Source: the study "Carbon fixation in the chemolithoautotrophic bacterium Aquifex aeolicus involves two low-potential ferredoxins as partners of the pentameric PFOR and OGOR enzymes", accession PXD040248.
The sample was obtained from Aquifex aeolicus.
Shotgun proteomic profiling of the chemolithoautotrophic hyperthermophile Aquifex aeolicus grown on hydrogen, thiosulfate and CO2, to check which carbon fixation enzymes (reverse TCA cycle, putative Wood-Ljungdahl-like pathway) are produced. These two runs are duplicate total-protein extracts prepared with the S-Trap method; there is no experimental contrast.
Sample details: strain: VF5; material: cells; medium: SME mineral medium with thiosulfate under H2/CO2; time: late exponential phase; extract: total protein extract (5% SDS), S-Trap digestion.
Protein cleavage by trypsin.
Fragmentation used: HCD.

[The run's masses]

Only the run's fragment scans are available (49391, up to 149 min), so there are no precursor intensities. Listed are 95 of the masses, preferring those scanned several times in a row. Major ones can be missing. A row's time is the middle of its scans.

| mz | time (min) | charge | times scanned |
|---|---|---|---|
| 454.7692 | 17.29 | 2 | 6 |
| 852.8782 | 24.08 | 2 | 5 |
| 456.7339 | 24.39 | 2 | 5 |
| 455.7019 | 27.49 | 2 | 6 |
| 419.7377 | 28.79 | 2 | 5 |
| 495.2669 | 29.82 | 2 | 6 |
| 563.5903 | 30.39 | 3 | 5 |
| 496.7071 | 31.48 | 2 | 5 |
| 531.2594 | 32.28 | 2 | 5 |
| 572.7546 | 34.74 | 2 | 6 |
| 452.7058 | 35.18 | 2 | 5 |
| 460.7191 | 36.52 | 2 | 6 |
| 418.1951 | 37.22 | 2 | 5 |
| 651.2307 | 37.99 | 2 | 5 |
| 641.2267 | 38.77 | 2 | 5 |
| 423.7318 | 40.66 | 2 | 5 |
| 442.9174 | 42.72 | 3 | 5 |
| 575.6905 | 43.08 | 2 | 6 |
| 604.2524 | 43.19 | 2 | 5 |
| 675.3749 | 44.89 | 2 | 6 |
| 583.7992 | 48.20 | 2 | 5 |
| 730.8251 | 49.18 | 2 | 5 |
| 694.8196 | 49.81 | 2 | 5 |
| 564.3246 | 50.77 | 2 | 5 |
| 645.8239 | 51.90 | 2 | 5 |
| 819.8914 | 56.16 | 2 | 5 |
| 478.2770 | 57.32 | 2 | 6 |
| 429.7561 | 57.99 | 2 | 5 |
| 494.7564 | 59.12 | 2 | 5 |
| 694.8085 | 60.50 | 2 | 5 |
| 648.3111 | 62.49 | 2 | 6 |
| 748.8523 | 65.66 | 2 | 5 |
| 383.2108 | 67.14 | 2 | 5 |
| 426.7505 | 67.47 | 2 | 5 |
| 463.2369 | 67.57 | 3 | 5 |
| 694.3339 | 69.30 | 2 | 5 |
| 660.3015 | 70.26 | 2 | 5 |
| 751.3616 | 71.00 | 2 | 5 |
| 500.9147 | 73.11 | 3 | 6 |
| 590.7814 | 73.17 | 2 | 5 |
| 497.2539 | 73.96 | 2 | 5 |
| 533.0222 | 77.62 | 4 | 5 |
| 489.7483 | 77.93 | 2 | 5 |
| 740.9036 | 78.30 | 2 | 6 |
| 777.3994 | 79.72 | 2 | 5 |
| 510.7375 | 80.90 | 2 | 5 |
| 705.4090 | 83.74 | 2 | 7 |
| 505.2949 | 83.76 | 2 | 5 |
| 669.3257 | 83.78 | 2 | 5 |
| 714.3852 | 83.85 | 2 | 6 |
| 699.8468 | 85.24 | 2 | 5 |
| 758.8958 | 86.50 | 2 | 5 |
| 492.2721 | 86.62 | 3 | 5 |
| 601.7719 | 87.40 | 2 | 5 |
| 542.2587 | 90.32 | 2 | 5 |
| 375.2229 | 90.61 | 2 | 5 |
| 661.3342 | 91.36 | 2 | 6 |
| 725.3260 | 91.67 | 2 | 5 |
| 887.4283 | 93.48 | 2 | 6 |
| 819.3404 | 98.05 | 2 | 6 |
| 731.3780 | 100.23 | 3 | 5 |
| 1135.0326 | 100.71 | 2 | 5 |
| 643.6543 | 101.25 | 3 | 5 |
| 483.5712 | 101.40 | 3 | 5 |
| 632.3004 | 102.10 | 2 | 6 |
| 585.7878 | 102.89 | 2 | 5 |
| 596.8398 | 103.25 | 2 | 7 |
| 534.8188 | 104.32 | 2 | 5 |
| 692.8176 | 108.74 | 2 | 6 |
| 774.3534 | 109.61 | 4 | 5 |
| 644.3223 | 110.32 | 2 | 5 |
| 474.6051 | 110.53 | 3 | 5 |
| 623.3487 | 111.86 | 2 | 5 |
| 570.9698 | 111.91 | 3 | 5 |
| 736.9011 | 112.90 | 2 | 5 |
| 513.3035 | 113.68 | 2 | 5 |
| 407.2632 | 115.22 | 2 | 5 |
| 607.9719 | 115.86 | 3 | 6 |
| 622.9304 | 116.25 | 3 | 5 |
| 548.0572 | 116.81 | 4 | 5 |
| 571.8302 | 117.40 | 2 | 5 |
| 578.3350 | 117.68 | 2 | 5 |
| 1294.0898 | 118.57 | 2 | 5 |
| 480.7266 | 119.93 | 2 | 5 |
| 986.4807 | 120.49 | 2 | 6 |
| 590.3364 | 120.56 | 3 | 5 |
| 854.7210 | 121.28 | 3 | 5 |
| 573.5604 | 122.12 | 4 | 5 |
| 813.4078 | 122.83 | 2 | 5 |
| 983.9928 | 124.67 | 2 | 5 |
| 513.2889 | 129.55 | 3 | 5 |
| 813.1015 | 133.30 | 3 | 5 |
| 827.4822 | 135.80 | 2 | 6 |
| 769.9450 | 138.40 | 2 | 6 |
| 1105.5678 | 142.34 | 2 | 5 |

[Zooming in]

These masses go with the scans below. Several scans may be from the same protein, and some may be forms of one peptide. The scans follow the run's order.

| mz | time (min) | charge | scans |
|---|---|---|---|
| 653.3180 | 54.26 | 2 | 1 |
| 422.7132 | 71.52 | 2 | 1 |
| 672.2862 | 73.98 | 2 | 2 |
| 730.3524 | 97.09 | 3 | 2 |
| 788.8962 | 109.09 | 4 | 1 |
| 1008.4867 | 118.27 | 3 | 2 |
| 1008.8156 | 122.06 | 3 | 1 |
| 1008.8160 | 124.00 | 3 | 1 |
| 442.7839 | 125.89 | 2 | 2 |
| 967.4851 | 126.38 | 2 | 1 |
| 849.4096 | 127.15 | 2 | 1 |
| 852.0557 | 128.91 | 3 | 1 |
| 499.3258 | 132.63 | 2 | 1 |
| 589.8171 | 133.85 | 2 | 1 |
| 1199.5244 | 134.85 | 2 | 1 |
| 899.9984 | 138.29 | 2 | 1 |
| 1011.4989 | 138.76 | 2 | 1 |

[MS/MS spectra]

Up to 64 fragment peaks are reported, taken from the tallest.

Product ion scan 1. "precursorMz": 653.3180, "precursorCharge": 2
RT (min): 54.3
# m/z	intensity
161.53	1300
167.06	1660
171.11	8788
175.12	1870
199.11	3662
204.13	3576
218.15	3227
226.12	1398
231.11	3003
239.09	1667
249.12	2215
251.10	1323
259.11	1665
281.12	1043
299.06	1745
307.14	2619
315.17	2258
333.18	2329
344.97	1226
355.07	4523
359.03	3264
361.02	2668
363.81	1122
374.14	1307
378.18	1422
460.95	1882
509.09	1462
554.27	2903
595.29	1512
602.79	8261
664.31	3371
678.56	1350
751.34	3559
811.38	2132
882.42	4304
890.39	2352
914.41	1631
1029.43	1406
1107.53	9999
Potential peptides:
* TPPQASEVYDAK (0.99)
From: Penicillin-binding protein 1A (mrcA, O66874)
Peak annotations: {"171.11": "a2", "199.11": "b2", "218.15": "y2", "226.12": "internal-PQ", "315.17": "y3-H2O", "333.18": "y3", "554.27": "y10²⁺", "602.79": "y11²⁺", "811.38": "y7", "882.42": "y8", "1107.53": "y10"}

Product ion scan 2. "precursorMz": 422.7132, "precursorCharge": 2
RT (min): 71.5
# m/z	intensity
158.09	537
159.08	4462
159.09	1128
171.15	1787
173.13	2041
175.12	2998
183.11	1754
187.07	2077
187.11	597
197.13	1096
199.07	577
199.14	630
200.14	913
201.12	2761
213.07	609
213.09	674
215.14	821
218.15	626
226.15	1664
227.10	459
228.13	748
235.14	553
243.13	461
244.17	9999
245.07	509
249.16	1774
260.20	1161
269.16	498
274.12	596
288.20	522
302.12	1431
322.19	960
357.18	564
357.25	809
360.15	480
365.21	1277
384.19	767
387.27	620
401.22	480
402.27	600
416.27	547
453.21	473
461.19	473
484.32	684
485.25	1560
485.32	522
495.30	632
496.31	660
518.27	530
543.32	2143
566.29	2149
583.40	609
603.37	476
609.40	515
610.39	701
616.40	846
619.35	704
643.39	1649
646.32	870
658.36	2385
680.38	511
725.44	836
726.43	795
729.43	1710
Potential peptides:
* GEDWIPK (0.95)
From: Penicillin-binding protein 1A (mrcA, O66874)
Peak annotations: {"159.08": "a2", "159.09": "imm W", "187.07": "b2", "226.15": "y2-H2O", "244.17": "y2", "357.25": "y3", "543.32": "y4", "658.36": "y5"}

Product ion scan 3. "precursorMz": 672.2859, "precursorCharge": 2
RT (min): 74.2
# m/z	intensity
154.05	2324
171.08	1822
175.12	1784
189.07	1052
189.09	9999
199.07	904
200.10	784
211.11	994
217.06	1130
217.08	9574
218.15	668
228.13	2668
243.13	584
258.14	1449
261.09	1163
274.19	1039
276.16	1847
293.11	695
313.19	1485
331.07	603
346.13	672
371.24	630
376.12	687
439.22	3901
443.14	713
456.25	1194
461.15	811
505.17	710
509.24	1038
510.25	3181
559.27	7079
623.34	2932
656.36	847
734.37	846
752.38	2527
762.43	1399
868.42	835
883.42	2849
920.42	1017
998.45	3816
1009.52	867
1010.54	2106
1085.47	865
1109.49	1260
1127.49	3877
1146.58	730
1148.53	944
Potential peptides:
* SEEDMELAYEK (0.99)
From: Penicillin-binding protein 1A (mrcA, O66874)
Peak annotations: {"189.09": "a2", "199.07": "b2-H2O", "217.08": "b2", "258.14": "y2-H2O", "261.09": "internal-ME", "276.16": "y2", "346.13": "b3", "376.12": "internal-EDM", "439.22": "y3", "443.14": "b4-H2O", "461.15": "b4", "510.25": "y4", "623.34": "y5", "734.37": "y6-H2O", "752.38": "y6", "883.42": "y7", "998.45": "y8", "1109.49": "y9-H2O", "1127.49": "y9"}

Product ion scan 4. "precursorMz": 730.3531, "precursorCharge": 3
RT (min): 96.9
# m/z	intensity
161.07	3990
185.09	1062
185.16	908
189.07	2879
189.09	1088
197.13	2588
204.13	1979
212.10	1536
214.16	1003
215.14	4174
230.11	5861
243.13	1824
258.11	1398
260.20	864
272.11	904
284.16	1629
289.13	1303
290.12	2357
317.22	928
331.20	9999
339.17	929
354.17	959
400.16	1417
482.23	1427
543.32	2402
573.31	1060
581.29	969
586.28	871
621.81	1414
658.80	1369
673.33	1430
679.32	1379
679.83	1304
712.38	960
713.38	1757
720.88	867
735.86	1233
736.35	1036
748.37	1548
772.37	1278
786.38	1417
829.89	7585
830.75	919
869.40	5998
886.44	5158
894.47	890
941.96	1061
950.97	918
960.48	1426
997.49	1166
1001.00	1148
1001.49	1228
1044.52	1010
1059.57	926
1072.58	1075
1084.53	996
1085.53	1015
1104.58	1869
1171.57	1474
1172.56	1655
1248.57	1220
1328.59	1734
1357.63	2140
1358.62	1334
Potential peptides:
* GMTQISTIDASSKPYYDPSK (0.99)
From: Penicillin-binding protein 1A (mrcA, O66874)
Peak annotations: {"161.07": "a2", "185.09": "internal-PS", "189.07": "b2", "189.09": "internal-ST", "197.13": "internal-TI-H2O", "212.10": "internal-TQ-H2O", "215.14": "internal-TI", "230.11": "internal-TQ", "272.11": "b3-H2O", "290.12": "b3", "331.20": "y3", "400.16": "b4-H2O", "586.28": "y10²⁺", "621.81": "y11²⁺", "679.32": "y12²⁺", "735.86": "y13²⁺", "786.38": "y14²⁺", "829.89": "y15²⁺", "869.40": "y7", "886.44": "y16²⁺", "941.96": "y17-NH3²⁺", "997.49": "y8", "1001.00": "y18²⁺", "1084.53": "y9", "1085.53": "y9 M+1", "1171.57": "y10", "1357.63": "y12"}

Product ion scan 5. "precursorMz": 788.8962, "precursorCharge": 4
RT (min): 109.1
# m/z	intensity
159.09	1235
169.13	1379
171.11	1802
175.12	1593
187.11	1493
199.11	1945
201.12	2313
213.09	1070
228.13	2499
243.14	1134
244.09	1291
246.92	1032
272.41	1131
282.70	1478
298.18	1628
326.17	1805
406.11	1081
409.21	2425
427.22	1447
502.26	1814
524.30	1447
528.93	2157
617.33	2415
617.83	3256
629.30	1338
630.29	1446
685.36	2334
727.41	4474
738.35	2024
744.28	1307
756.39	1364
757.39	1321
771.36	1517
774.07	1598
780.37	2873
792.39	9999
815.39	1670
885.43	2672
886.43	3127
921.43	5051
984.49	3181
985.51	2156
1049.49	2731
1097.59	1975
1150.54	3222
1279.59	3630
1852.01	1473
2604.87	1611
Potential peptides:
* KIVDENGEVLEENVPEC[Carbamidomethyl]EEVLPKPETR via the M+1 peak (0.90)
From: Penicillin-binding protein 1A (mrcA, O66874)
Peak annotations: {"175.12": "y1", "326.17": "internal-VPE", "502.26": "y4", "727.41": "y6", "756.39": "b7", "792.39": "y13²⁺", "885.43": "b8", "984.49": "b9", "1097.59": "b10"}

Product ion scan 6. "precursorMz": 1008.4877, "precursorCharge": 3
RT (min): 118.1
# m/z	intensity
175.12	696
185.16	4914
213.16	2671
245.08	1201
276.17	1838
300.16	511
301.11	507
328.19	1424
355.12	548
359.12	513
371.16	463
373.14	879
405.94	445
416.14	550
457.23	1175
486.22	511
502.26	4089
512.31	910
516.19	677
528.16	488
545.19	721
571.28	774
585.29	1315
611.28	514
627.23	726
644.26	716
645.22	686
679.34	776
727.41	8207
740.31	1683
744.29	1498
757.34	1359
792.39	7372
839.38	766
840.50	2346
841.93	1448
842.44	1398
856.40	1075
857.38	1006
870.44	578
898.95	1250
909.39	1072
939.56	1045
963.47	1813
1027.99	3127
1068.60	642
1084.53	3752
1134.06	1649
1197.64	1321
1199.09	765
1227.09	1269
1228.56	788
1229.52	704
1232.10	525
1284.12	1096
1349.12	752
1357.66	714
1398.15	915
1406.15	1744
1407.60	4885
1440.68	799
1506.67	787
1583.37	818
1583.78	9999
Potential peptides:
* IVDENGEVLEENVPEC[Carbamidomethyl]EEVLPKPETR (0.99)
From: Penicillin-binding protein 1A (mrcA, O66874)
Peak annotations: {"175.12": "y1", "185.16": "a2", "213.16": "b2", "245.08": "internal-DE", "276.17": "y2", "301.11": "internal-ENG", "328.19": "b3", "355.12": "internal-EEN-H2O", "373.14": "internal-EEN", "416.14": "internal-DENG", "457.23": "b4", "486.22": "internal-LEEN", "502.26": "y4", "571.28": "b5", "611.28": "b6-NH3", "645.22": "internal-PEC[Carbamidomethyl]EE", "679.34": "y11²⁺", "727.41": "y6", "740.31": "b7-NH3", "744.29": "internal-PEC[Carbamidomethyl]EEV", "757.34": "b7", "792.39": "y13²⁺", "839.38": "b8-NH3", "840.50": "y7", "841.93": "y14²⁺", "856.40": "b8", "898.95": "y15²⁺", "939.56": "y8", "963.47": "y16²⁺", "1027.99": "y17²⁺", "1068.60": "y9", "1084.53": "y18²⁺", "1134.06": "y19²⁺", "1197.64": "y10", "1227.09": "y21²⁺", "1284.12": "y22²⁺", "1357.66": "y11", "1406.15": "y24²⁺", "1440.68": "b13", "1583.78": "y13"}

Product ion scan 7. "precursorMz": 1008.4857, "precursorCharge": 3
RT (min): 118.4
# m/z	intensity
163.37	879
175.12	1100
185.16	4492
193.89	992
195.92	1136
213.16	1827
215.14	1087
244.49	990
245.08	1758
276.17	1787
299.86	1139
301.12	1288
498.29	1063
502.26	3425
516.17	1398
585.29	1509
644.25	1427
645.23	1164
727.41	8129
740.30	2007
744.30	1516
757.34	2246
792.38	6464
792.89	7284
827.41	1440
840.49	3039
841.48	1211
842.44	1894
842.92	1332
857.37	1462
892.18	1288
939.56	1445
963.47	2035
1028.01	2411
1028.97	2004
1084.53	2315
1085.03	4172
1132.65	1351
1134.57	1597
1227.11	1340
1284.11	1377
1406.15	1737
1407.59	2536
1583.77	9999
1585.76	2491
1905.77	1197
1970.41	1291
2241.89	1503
Same precursor as scan 6 and at about the same time. Recurring here: scan 6's y13, y13²⁺, y16²⁺, y17²⁺, y18²⁺, y21²⁺, y22²⁺ and y24²⁺.
Potential peptides:
* IVDENGEVLEENVPEC[Carbamidomethyl]EEVLPKPETR (0.99)
From: Penicillin-binding protein 1A (mrcA, O66874)
Peak annotations: {"175.12": "y1", "185.16": "a2", "213.16": "b2", "245.08": "internal-DE", "276.17": "y2", "301.12": "internal-ENG", "502.26": "y4", "516.17": "internal-PEC[Carbamidomethyl]E", "727.41": "y6", "740.30": "b7-NH3", "757.34": "b7", "792.38": "y13²⁺", "840.49": "y7", "939.56": "y8", "963.47": "y16²⁺", "1028.01": "y17²⁺", "1084.53": "y18²⁺", "1085.03": "y18²⁺ M+1", "1227.11": "y21²⁺", "1284.11": "y22²⁺", "1406.15": "y24²⁺", "1583.77": "y13"}

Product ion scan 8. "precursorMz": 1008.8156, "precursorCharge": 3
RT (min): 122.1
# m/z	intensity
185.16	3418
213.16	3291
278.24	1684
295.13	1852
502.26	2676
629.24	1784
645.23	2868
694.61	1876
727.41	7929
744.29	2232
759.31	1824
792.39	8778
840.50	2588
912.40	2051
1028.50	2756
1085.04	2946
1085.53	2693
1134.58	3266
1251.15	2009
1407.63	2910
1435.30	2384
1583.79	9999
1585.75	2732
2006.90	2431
Relative to scan 6, the neutral mass is about 0.98 Da heavier. Shared peaks include scan 6's b2, y4, y6, y7, y13 and y13²⁺. Shifted by that mass, divided by the ion's charge: that scan's y17²⁺ to 1028.50, y18²⁺ to 1085.04.
Potential peptides:
* IVDENGEVLEEN[Deamidated]VPEC[Carbamidomethyl]EEVLPKPETR (0.80)
From: Penicillin-binding protein 1A (mrcA, O66874), if the peptide is right
Peak annotations: {"185.16": "a2", "213.16": "b2", "502.26": "y4", "727.41": "y6", "744.29": "internal-PEC[Carbamidomethyl]EEV", "792.39": "y13²⁺", "840.50": "y7", "1028.50": "y17²⁺", "1085.04": "y18²⁺", "1134.58": "y19²⁺", "1583.79": "y13"}

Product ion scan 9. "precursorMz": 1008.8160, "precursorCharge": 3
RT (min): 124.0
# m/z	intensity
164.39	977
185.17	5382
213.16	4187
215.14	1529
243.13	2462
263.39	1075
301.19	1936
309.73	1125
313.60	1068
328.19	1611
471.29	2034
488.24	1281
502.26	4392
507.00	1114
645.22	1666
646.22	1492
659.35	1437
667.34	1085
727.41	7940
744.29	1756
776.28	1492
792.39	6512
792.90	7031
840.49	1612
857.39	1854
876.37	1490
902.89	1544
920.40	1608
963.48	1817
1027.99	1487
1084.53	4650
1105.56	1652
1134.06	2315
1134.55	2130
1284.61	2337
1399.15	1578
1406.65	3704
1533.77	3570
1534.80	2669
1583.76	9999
Relative to scan 6, the neutral mass is about 0.98 Da heavier. Recurring here: that scan's y6, y7, y13, y13²⁺, y16²⁺, y17²⁺, y18²⁺ and y19²⁺. Moved by the same mass, divided by the ion's charge: that scan's b8 to 857.39, y22²⁺ to 1284.61, y24²⁺ to 1406.65.
Potential peptides:
* IVDEN[Deamidated]GEVLEENVPEC[Carbamidomethyl]EEVLPKPETR (0.85)
From: Penicillin-binding protein 1A (mrcA, O66874)
Peak annotations: {"185.17": "a2", "213.16": "b2", "215.14": "internal-LE-CO", "243.13": "internal-LE", "328.19": "b3", "502.26": "y4", "727.41": "y6", "744.29": "internal-PEC[Carbamidomethyl]EEV", "792.39": "y13²⁺", "792.90": "y13²⁺ M+1", "840.49": "y7", "857.39": "b8", "963.48": "y16²⁺", "1027.99": "y17²⁺", "1084.53": "y18²⁺", "1134.06": "y19²⁺", "1284.61": "y22²⁺", "1406.65": "y24²⁺", "1583.76": "y13"}

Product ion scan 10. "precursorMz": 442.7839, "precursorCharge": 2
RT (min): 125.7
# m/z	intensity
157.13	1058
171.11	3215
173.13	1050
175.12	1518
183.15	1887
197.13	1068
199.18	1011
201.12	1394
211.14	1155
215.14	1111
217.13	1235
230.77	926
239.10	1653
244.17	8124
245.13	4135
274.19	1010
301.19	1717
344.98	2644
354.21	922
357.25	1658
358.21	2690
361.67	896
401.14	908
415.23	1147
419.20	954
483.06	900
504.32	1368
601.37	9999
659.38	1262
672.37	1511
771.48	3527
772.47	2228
Potential peptides:
* IGLPFLPK (0.99)
From: Penicillin-binding protein 1A (mrcA, O66874)
Peak annotations: {"171.11": "b2", "183.15": "internal-LP-CO", "211.14": "internal-LP", "217.13": "internal-PF-CO", "244.17": "y2", "245.13": "internal-PF", "301.19": "y5²⁺", "357.25": "y3", "358.21": "internal-LPF", "415.23": "internal-GLPF", "504.32": "y4", "601.37": "y5", "771.48": "y7"}

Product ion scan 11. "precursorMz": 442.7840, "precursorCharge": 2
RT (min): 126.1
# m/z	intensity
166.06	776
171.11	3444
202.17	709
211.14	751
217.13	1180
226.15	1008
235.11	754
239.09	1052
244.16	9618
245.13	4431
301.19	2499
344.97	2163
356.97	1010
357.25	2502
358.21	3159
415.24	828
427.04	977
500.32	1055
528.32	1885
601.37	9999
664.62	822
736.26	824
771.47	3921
Same precursor as scan 10 and at about the same time. Recurring here: that scan's b2, y2, y3, y5, y5²⁺ and y7.
Potential peptides:
* IGLPFLPK (0.99)
From: Penicillin-binding protein 1A (mrcA, O66874)
Peak annotations: {"171.11": "b2", "211.14": "internal-LP", "217.13": "internal-PF-CO", "226.15": "y2-H2O", "244.16": "y2", "245.13": "internal-PF", "301.19": "y5²⁺", "357.25": "y3", "358.21": "internal-LPF", "415.24": "internal-GLPF", "500.32": "a5", "528.32": "b5", "601.37": "y5", "771.47": "y7"}

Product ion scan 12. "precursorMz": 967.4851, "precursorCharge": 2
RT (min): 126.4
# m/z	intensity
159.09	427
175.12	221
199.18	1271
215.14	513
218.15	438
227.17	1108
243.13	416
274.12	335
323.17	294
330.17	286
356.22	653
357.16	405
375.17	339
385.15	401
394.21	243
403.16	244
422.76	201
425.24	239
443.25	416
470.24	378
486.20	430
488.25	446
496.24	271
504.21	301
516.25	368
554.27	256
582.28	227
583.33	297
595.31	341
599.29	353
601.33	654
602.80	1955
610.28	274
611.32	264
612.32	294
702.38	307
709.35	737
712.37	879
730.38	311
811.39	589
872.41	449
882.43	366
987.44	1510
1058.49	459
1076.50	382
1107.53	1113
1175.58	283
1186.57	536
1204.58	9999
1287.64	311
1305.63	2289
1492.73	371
Against scan 1, the neutral mass is about 628.33 Da heavier. Recurring here: that scan's y2, y7, y8, y10, y10²⁺ and y11²⁺.
Potential peptides:
* LLESWTPPQASEVYDAK (0.99)
From: Penicillin-binding protein 1A (mrcA, O66874)
Peak annotations: {"159.09": "imm W", "199.18": "a2", "215.14": "internal-LE-CO", "218.15": "y2", "227.17": "b2", "243.13": "internal-LE", "274.12": "internal-SW", "323.17": "internal-PPQ", "330.17": "internal-LES", "356.22": "b3", "357.16": "internal-SWT-H2O", "375.17": "internal-SWT", "385.15": "internal-ESW-H2O", "394.21": "internal-PPQA", "403.16": "internal-ESW", "425.24": "b4-H2O", "443.25": "b4", "496.24": "y4", "504.21": "internal-ESWT", "516.25": "internal-LESW", "554.27": "y10²⁺", "595.31": "y5", "602.80": "y11²⁺", "610.28": "internal-PPQASE", "611.32": "b5-H2O", "702.38": "a6", "712.37": "b6-H2O", "730.38": "b6", "811.39": "y7", "882.43": "y8", "1107.53": "y10", "1186.57": "y11-H2O", "1204.58": "y11", "1287.64": "y12-H2O", "1305.63": "y12"}

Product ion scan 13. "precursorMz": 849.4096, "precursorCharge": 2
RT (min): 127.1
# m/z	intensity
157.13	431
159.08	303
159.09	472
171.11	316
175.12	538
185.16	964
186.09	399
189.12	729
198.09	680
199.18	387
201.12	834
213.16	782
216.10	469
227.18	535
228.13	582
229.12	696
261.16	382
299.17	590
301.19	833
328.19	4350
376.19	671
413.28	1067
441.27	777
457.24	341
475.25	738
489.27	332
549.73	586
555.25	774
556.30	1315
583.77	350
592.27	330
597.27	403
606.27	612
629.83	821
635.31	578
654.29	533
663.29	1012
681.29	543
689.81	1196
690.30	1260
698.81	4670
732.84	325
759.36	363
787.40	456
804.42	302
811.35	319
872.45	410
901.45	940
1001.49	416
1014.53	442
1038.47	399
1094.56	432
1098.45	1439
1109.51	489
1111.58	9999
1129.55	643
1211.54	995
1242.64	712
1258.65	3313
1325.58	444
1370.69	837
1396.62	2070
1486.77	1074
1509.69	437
Potential peptides:
* GTEPHITC[Carbamidomethyl]SDLNAILG (0.80)
From: Penicillin-binding protein 1A (mrcA, O66874), if the peptide is right
Peak annotations: {"159.08": "b2", "171.11": "y2-H2O", "189.12": "y2", "299.17": "internal-LNA", "549.73": "b10²⁺", "597.27": "b11-H2O²⁺", "606.27": "b11²⁺", "635.31": "b6", "654.29": "b12-H2O²⁺", "663.29": "b12²⁺", "689.81": "b13-H2O²⁺", "690.30": "b13-NH3²⁺", "698.81": "b13²⁺", "1098.45": "b10", "1211.54": "b11", "1325.58": "b12", "1396.62": "b13", "1509.69": "b14"}

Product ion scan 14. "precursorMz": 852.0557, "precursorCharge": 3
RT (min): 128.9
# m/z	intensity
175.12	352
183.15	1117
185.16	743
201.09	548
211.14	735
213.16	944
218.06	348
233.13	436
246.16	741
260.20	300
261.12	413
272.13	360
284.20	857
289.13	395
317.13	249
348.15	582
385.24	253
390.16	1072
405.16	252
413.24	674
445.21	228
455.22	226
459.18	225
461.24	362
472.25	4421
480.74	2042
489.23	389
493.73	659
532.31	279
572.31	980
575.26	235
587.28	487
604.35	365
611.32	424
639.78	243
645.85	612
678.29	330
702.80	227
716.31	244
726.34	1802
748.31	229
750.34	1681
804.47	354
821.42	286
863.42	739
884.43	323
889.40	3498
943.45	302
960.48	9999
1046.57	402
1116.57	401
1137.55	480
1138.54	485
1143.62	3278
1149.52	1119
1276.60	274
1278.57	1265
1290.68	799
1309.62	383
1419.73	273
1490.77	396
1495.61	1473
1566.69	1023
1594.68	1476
Potential peptides:
* RDPLEDYPYEC[Carbamidomethyl]GVPLYDPEAR (0.99)
From: NADH-quinone oxidoreductase subunit A (nuoA2, O67333)
Peak annotations: {"175.12": "y1", "183.15": "internal-PL-CO", "201.09": "internal-EA", "211.14": "internal-PL", "218.06": "internal-C[Carbamidomethyl]G", "233.13": "b4-NH3²⁺", "246.16": "y2", "261.12": "internal-YP", "272.13": "b2", "317.13": "internal-C[Carbamidomethyl]GV", "390.16": "internal-PYE", "445.21": "b7²⁺", "455.22": "y4-NH3", "472.25": "y4", "480.74": "y8²⁺", "493.73": "b8²⁺", "575.26": "b9²⁺", "587.28": "y5", "611.32": "b5", "639.78": "b10²⁺", "726.34": "b6", "748.31": "b12²⁺", "750.34": "y6", "863.42": "y7", "889.40": "b7", "943.45": "y8-NH3", "960.48": "y8", "1116.57": "y10", "1149.52": "b9", "1276.60": "y11", "1278.57": "b10", "1495.61": "b12", "1566.69": "a13", "1594.68": "b13"}
Apparently also in the isolation window: LVAEFPNQTVC[Carbamidomethyl]AIIK (2+), giving b2 213.16, y2 260.20, b3 284.20, b4 413.24, y5 604.35, y7 804.47, y9 1046.57, y10 1143.62, y11 1290.68, y12 1419.73, y13 1490.77

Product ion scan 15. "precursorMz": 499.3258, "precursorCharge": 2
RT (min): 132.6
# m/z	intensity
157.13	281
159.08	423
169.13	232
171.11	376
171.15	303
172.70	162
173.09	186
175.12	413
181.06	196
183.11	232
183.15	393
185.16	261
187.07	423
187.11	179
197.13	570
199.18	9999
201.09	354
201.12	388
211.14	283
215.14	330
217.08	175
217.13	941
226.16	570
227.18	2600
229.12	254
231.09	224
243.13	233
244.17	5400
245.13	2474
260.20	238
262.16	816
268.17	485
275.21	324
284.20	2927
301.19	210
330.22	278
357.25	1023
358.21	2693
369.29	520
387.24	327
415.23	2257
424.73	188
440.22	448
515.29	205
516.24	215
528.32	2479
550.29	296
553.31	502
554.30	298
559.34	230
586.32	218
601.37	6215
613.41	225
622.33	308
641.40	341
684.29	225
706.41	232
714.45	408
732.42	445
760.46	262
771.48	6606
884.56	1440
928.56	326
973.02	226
Relative to scan 11, this peptide measures about 113.08 Da heavier. Shared peaks include scan 11's y2, y3, y5, y5²⁺ and y7. Shifted by that mass: scan 11's b2 to 284.20 (b3 here), b5 to 641.40 (b6 here).
Potential peptides:
* IIGLPFLPK (0.99)
From: Penicillin-binding protein 1A (mrcA, O66874)
Peak annotations: {"171.11": "internal-IG", "183.15": "internal-LP-CO", "199.18": "a2", "211.14": "internal-LP", "217.13": "internal-PF-CO", "226.16": "y2-H2O", "227.18": "b2", "244.17": "y2", "245.13": "internal-PF", "268.17": "internal-GLP", "284.20": "b3", "301.19": "y5²⁺", "357.25": "y3", "358.21": "internal-LPF", "415.23": "internal-GLPF", "601.37": "y5", "641.40": "b6", "714.45": "y6", "771.48": "y7", "884.56": "y8"}

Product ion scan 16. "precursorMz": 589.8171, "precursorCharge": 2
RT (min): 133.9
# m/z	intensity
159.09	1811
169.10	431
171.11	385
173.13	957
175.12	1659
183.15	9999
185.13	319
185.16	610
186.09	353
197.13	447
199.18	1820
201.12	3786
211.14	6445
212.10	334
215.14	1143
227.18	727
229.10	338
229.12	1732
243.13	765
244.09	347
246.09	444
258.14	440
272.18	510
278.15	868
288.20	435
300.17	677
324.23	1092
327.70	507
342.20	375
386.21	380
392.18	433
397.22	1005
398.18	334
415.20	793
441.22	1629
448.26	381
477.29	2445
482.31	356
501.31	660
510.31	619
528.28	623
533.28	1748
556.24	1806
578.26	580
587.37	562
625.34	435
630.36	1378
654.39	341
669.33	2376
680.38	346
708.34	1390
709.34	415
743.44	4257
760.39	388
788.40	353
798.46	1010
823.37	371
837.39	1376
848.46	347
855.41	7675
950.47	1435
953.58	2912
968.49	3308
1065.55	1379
Potential peptides:
* LPIWIDYMK (0.99)
From: Penicillin-binding protein 1A (mrcA, O66874)
Peak annotations: {"159.09": "imm W", "183.15": "a2", "201.12": "internal-ID-CO", "211.14": "b2", "229.12": "internal-ID", "272.18": "internal-IW-CO", "278.15": "y2", "300.17": "internal-IW", "324.23": "b3", "392.18": "internal-IDY", "397.22": "internal-PIW", "415.20": "internal-WID", "441.22": "y3", "482.31": "a4", "510.31": "b4", "528.28": "internal-IWID", "533.28": "y8²⁺", "556.24": "y4", "578.26": "internal-WIDY", "625.34": "internal-PIWID", "669.33": "y5", "788.40": "internal-PIWIDY", "855.41": "y6", "950.47": "y7-H2O", "968.49": "y7", "1065.55": "y8"}

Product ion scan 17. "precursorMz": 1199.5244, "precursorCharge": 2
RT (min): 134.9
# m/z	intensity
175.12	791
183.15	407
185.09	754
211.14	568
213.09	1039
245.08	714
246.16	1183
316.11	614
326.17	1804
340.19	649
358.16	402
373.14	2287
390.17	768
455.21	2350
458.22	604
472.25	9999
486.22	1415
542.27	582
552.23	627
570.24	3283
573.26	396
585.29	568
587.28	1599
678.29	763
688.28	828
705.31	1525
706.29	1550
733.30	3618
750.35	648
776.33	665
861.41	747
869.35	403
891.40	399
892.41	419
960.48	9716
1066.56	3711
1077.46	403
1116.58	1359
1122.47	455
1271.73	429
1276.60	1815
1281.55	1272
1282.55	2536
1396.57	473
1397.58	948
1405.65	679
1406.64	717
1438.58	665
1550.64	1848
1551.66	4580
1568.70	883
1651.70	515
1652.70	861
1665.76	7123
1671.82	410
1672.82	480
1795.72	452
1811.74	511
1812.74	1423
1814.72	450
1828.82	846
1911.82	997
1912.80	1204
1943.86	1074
Compared with scan 14, the neutral mass is about 156.11 Da lighter. The peaks in common include scan 14's y1, y2, y4, y5, y6, y8, y10 and y11. Moved by the same mass: scan 14's b5 to 455.21 (b4 here), b6 to 570.24 (b5 here), b7 to 733.30 (b6 here), b10 to 1122.47 (b9 here), b13 to 1438.58 (b12 here).
Potential peptides:
* DPLEDYPYEC[Carbamidomethyl]GVPLYDPEAR (0.90)
From: NADH-quinone oxidoreductase subunit A (nuoA2, O67333)
Peak annotations: {"175.12": "y1", "183.15": "internal-PL-CO", "185.09": "a2", "211.14": "internal-PL", "213.09": "b2", "245.08": "internal-ED", "246.16": "y2", "326.17": "b3", "340.19": "internal-PLE", "358.16": "internal-LED", "390.17": "internal-PYE", "455.21": "b4", "472.25": "y4", "552.23": "b5-H2O", "570.24": "b5", "587.28": "y5", "705.31": "a6", "706.29": "internal-PYEC[Carbamidomethyl]GV", "733.30": "b6", "750.35": "y6", "960.48": "y8", "1116.58": "y10", "1122.47": "b9", "1276.60": "y11", "1405.65": "y12", "1438.58": "b12", "1568.70": "y13", "1665.76": "y14", "1828.82": "y15", "1943.86": "y16"}

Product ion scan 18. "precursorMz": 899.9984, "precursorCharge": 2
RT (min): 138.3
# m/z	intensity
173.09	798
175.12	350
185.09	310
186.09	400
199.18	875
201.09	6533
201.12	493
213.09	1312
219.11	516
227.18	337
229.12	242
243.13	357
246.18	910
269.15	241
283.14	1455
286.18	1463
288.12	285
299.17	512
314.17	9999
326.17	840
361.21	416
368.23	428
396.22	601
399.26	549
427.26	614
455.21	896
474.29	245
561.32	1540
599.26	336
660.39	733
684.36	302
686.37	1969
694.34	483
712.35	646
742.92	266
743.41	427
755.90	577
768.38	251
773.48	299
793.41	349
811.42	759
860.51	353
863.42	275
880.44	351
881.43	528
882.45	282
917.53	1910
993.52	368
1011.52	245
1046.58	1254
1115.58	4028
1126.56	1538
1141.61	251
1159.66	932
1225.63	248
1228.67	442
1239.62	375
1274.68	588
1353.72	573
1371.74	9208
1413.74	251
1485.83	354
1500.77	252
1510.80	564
Potential peptides:
* AEIIPDLEGSLVSIDVK via the M+1 peak (0.99)
From: Penicillin-binding protein 1A (mrcA, O66874)
Peak annotations: {"173.09": "a2", "185.09": "internal-PD-CO", "199.18": "internal-II-CO", "201.09": "b2", "201.12": "internal-SL", "213.09": "internal-PD", "227.18": "internal-II", "229.12": "internal-DL", "243.13": "internal-EI", "246.18": "y2", "286.18": "a3", "314.17": "b3", "326.17": "internal-IPD", "361.21": "y3", "399.26": "a4", "427.26": "b4", "455.21": "internal-PDLE", "474.29": "y4", "561.32": "y5", "599.26": "internal-PDLEGS", "660.39": "y6", "686.37": "y13²⁺", "742.92": "y14²⁺", "773.48": "y7", "860.51": "y8", "917.53": "y9", "1046.58": "y10", "1159.66": "y11", "1274.68": "y12", "1353.72": "y13-H2O", "1371.74": "y13"}

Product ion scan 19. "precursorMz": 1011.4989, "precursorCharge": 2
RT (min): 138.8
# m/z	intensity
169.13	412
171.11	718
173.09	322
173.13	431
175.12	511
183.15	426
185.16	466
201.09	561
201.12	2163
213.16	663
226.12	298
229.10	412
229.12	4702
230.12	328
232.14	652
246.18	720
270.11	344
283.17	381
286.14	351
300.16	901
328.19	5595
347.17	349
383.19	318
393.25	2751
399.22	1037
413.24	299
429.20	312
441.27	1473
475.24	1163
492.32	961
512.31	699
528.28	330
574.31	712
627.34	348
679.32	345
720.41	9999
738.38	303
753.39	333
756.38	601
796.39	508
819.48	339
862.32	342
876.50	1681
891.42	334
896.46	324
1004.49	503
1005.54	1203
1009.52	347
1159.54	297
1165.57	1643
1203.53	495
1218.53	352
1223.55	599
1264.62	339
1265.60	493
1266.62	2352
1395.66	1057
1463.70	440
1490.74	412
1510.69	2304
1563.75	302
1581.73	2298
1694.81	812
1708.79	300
Potential peptides:
* DLVLADETC[Carbamidomethyl]EGVPMVFVK (0.99)
From: Penicillin-binding protein 1A (mrcA, O66874)
Peak annotations: {"185.16": "internal-LV-CO", "201.12": "a2", "213.16": "internal-LV", "229.10": "internal-PM", "229.12": "b2", "246.18": "y2", "286.14": "internal-EGV", "300.16": "internal-LAD", "328.19": "b3", "383.19": "internal-EGVP", "393.25": "y3", "399.22": "internal-VLAD", "429.20": "internal-LADE", "441.27": "b4", "475.24": "internal-PMVF", "492.32": "y4", "512.31": "b5", "574.31": "internal-PMVFV", "627.34": "b6", "720.41": "y6", "756.38": "b7", "819.48": "y7", "876.50": "y8", "1005.54": "y9", "1165.57": "y10", "1203.53": "b11", "1266.62": "y11", "1395.66": "y12", "1510.69": "y13", "1581.73": "y14", "1694.81": "y15"}

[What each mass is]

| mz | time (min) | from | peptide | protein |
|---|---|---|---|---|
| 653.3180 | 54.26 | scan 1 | TPPQASEVYDAK | mrcA |
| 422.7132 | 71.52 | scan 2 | GEDWIPK | mrcA |
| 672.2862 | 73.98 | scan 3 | SEEDMELAYEK | mrcA |
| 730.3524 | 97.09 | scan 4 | GMTQISTIDASSKPYYDPSK | mrcA |
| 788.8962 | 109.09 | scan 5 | KIVDENGEVLEENVPEC[Carbamidomethyl]EEVLPKPETR via the M+1 peak | mrcA |
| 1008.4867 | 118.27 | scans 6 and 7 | IVDENGEVLEENVPEC[Carbamidomethyl]EEVLPKPETR | mrcA |
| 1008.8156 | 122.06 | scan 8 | IVDENGEVLEEN[Deamidated]VPEC[Carbamidomethyl]EEVLPKPETR (uncertain) | mrcA, if the peptide is right |
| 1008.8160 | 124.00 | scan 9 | IVDEN[Deamidated]GEVLEENVPEC[Carbamidomethyl]EEVLPKPETR | mrcA |
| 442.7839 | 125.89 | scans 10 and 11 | IGLPFLPK | mrcA |
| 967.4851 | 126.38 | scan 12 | LLESWTPPQASEVYDAK | mrcA |
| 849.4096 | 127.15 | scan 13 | GTEPHITC[Carbamidomethyl]SDLNAILG (uncertain) | mrcA, if the peptide is right |
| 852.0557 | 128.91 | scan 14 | RDPLEDYPYEC[Carbamidomethyl]GVPLYDPEAR | nuoA2 |
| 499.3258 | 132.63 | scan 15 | IIGLPFLPK | mrcA |
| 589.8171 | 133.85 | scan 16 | LPIWIDYMK | mrcA |
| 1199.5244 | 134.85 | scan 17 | DPLEDYPYEC[Carbamidomethyl]GVPLYDPEAR | nuoA2 |
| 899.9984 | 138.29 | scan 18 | AEIIPDLEGSLVSIDVK via the M+1 peak | mrcA |
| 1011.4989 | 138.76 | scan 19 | DLVLADETC[Carbamidomethyl]EGVPMVFVK | mrcA |

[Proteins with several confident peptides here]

- Scans 1, 2, 3, 4, 5, 6, 7, 9, 10, 11, 12, 15, 16, 18 and 19: 12 peptides of Penicillin-binding protein 1A (mrcA, O66874). These scans cover residues 35-51, 308-327, 386-402, 446-472, 559-585, 657-665 and 691-708 of its 726 residues. Scans 8 and 13 may belong here too.
- Scans 14 and 17: 2 peptides of NADH-quinone oxidoreductase subunit A (nuoA2, O67333). These scans cover residues 32-52 of its 118 residues.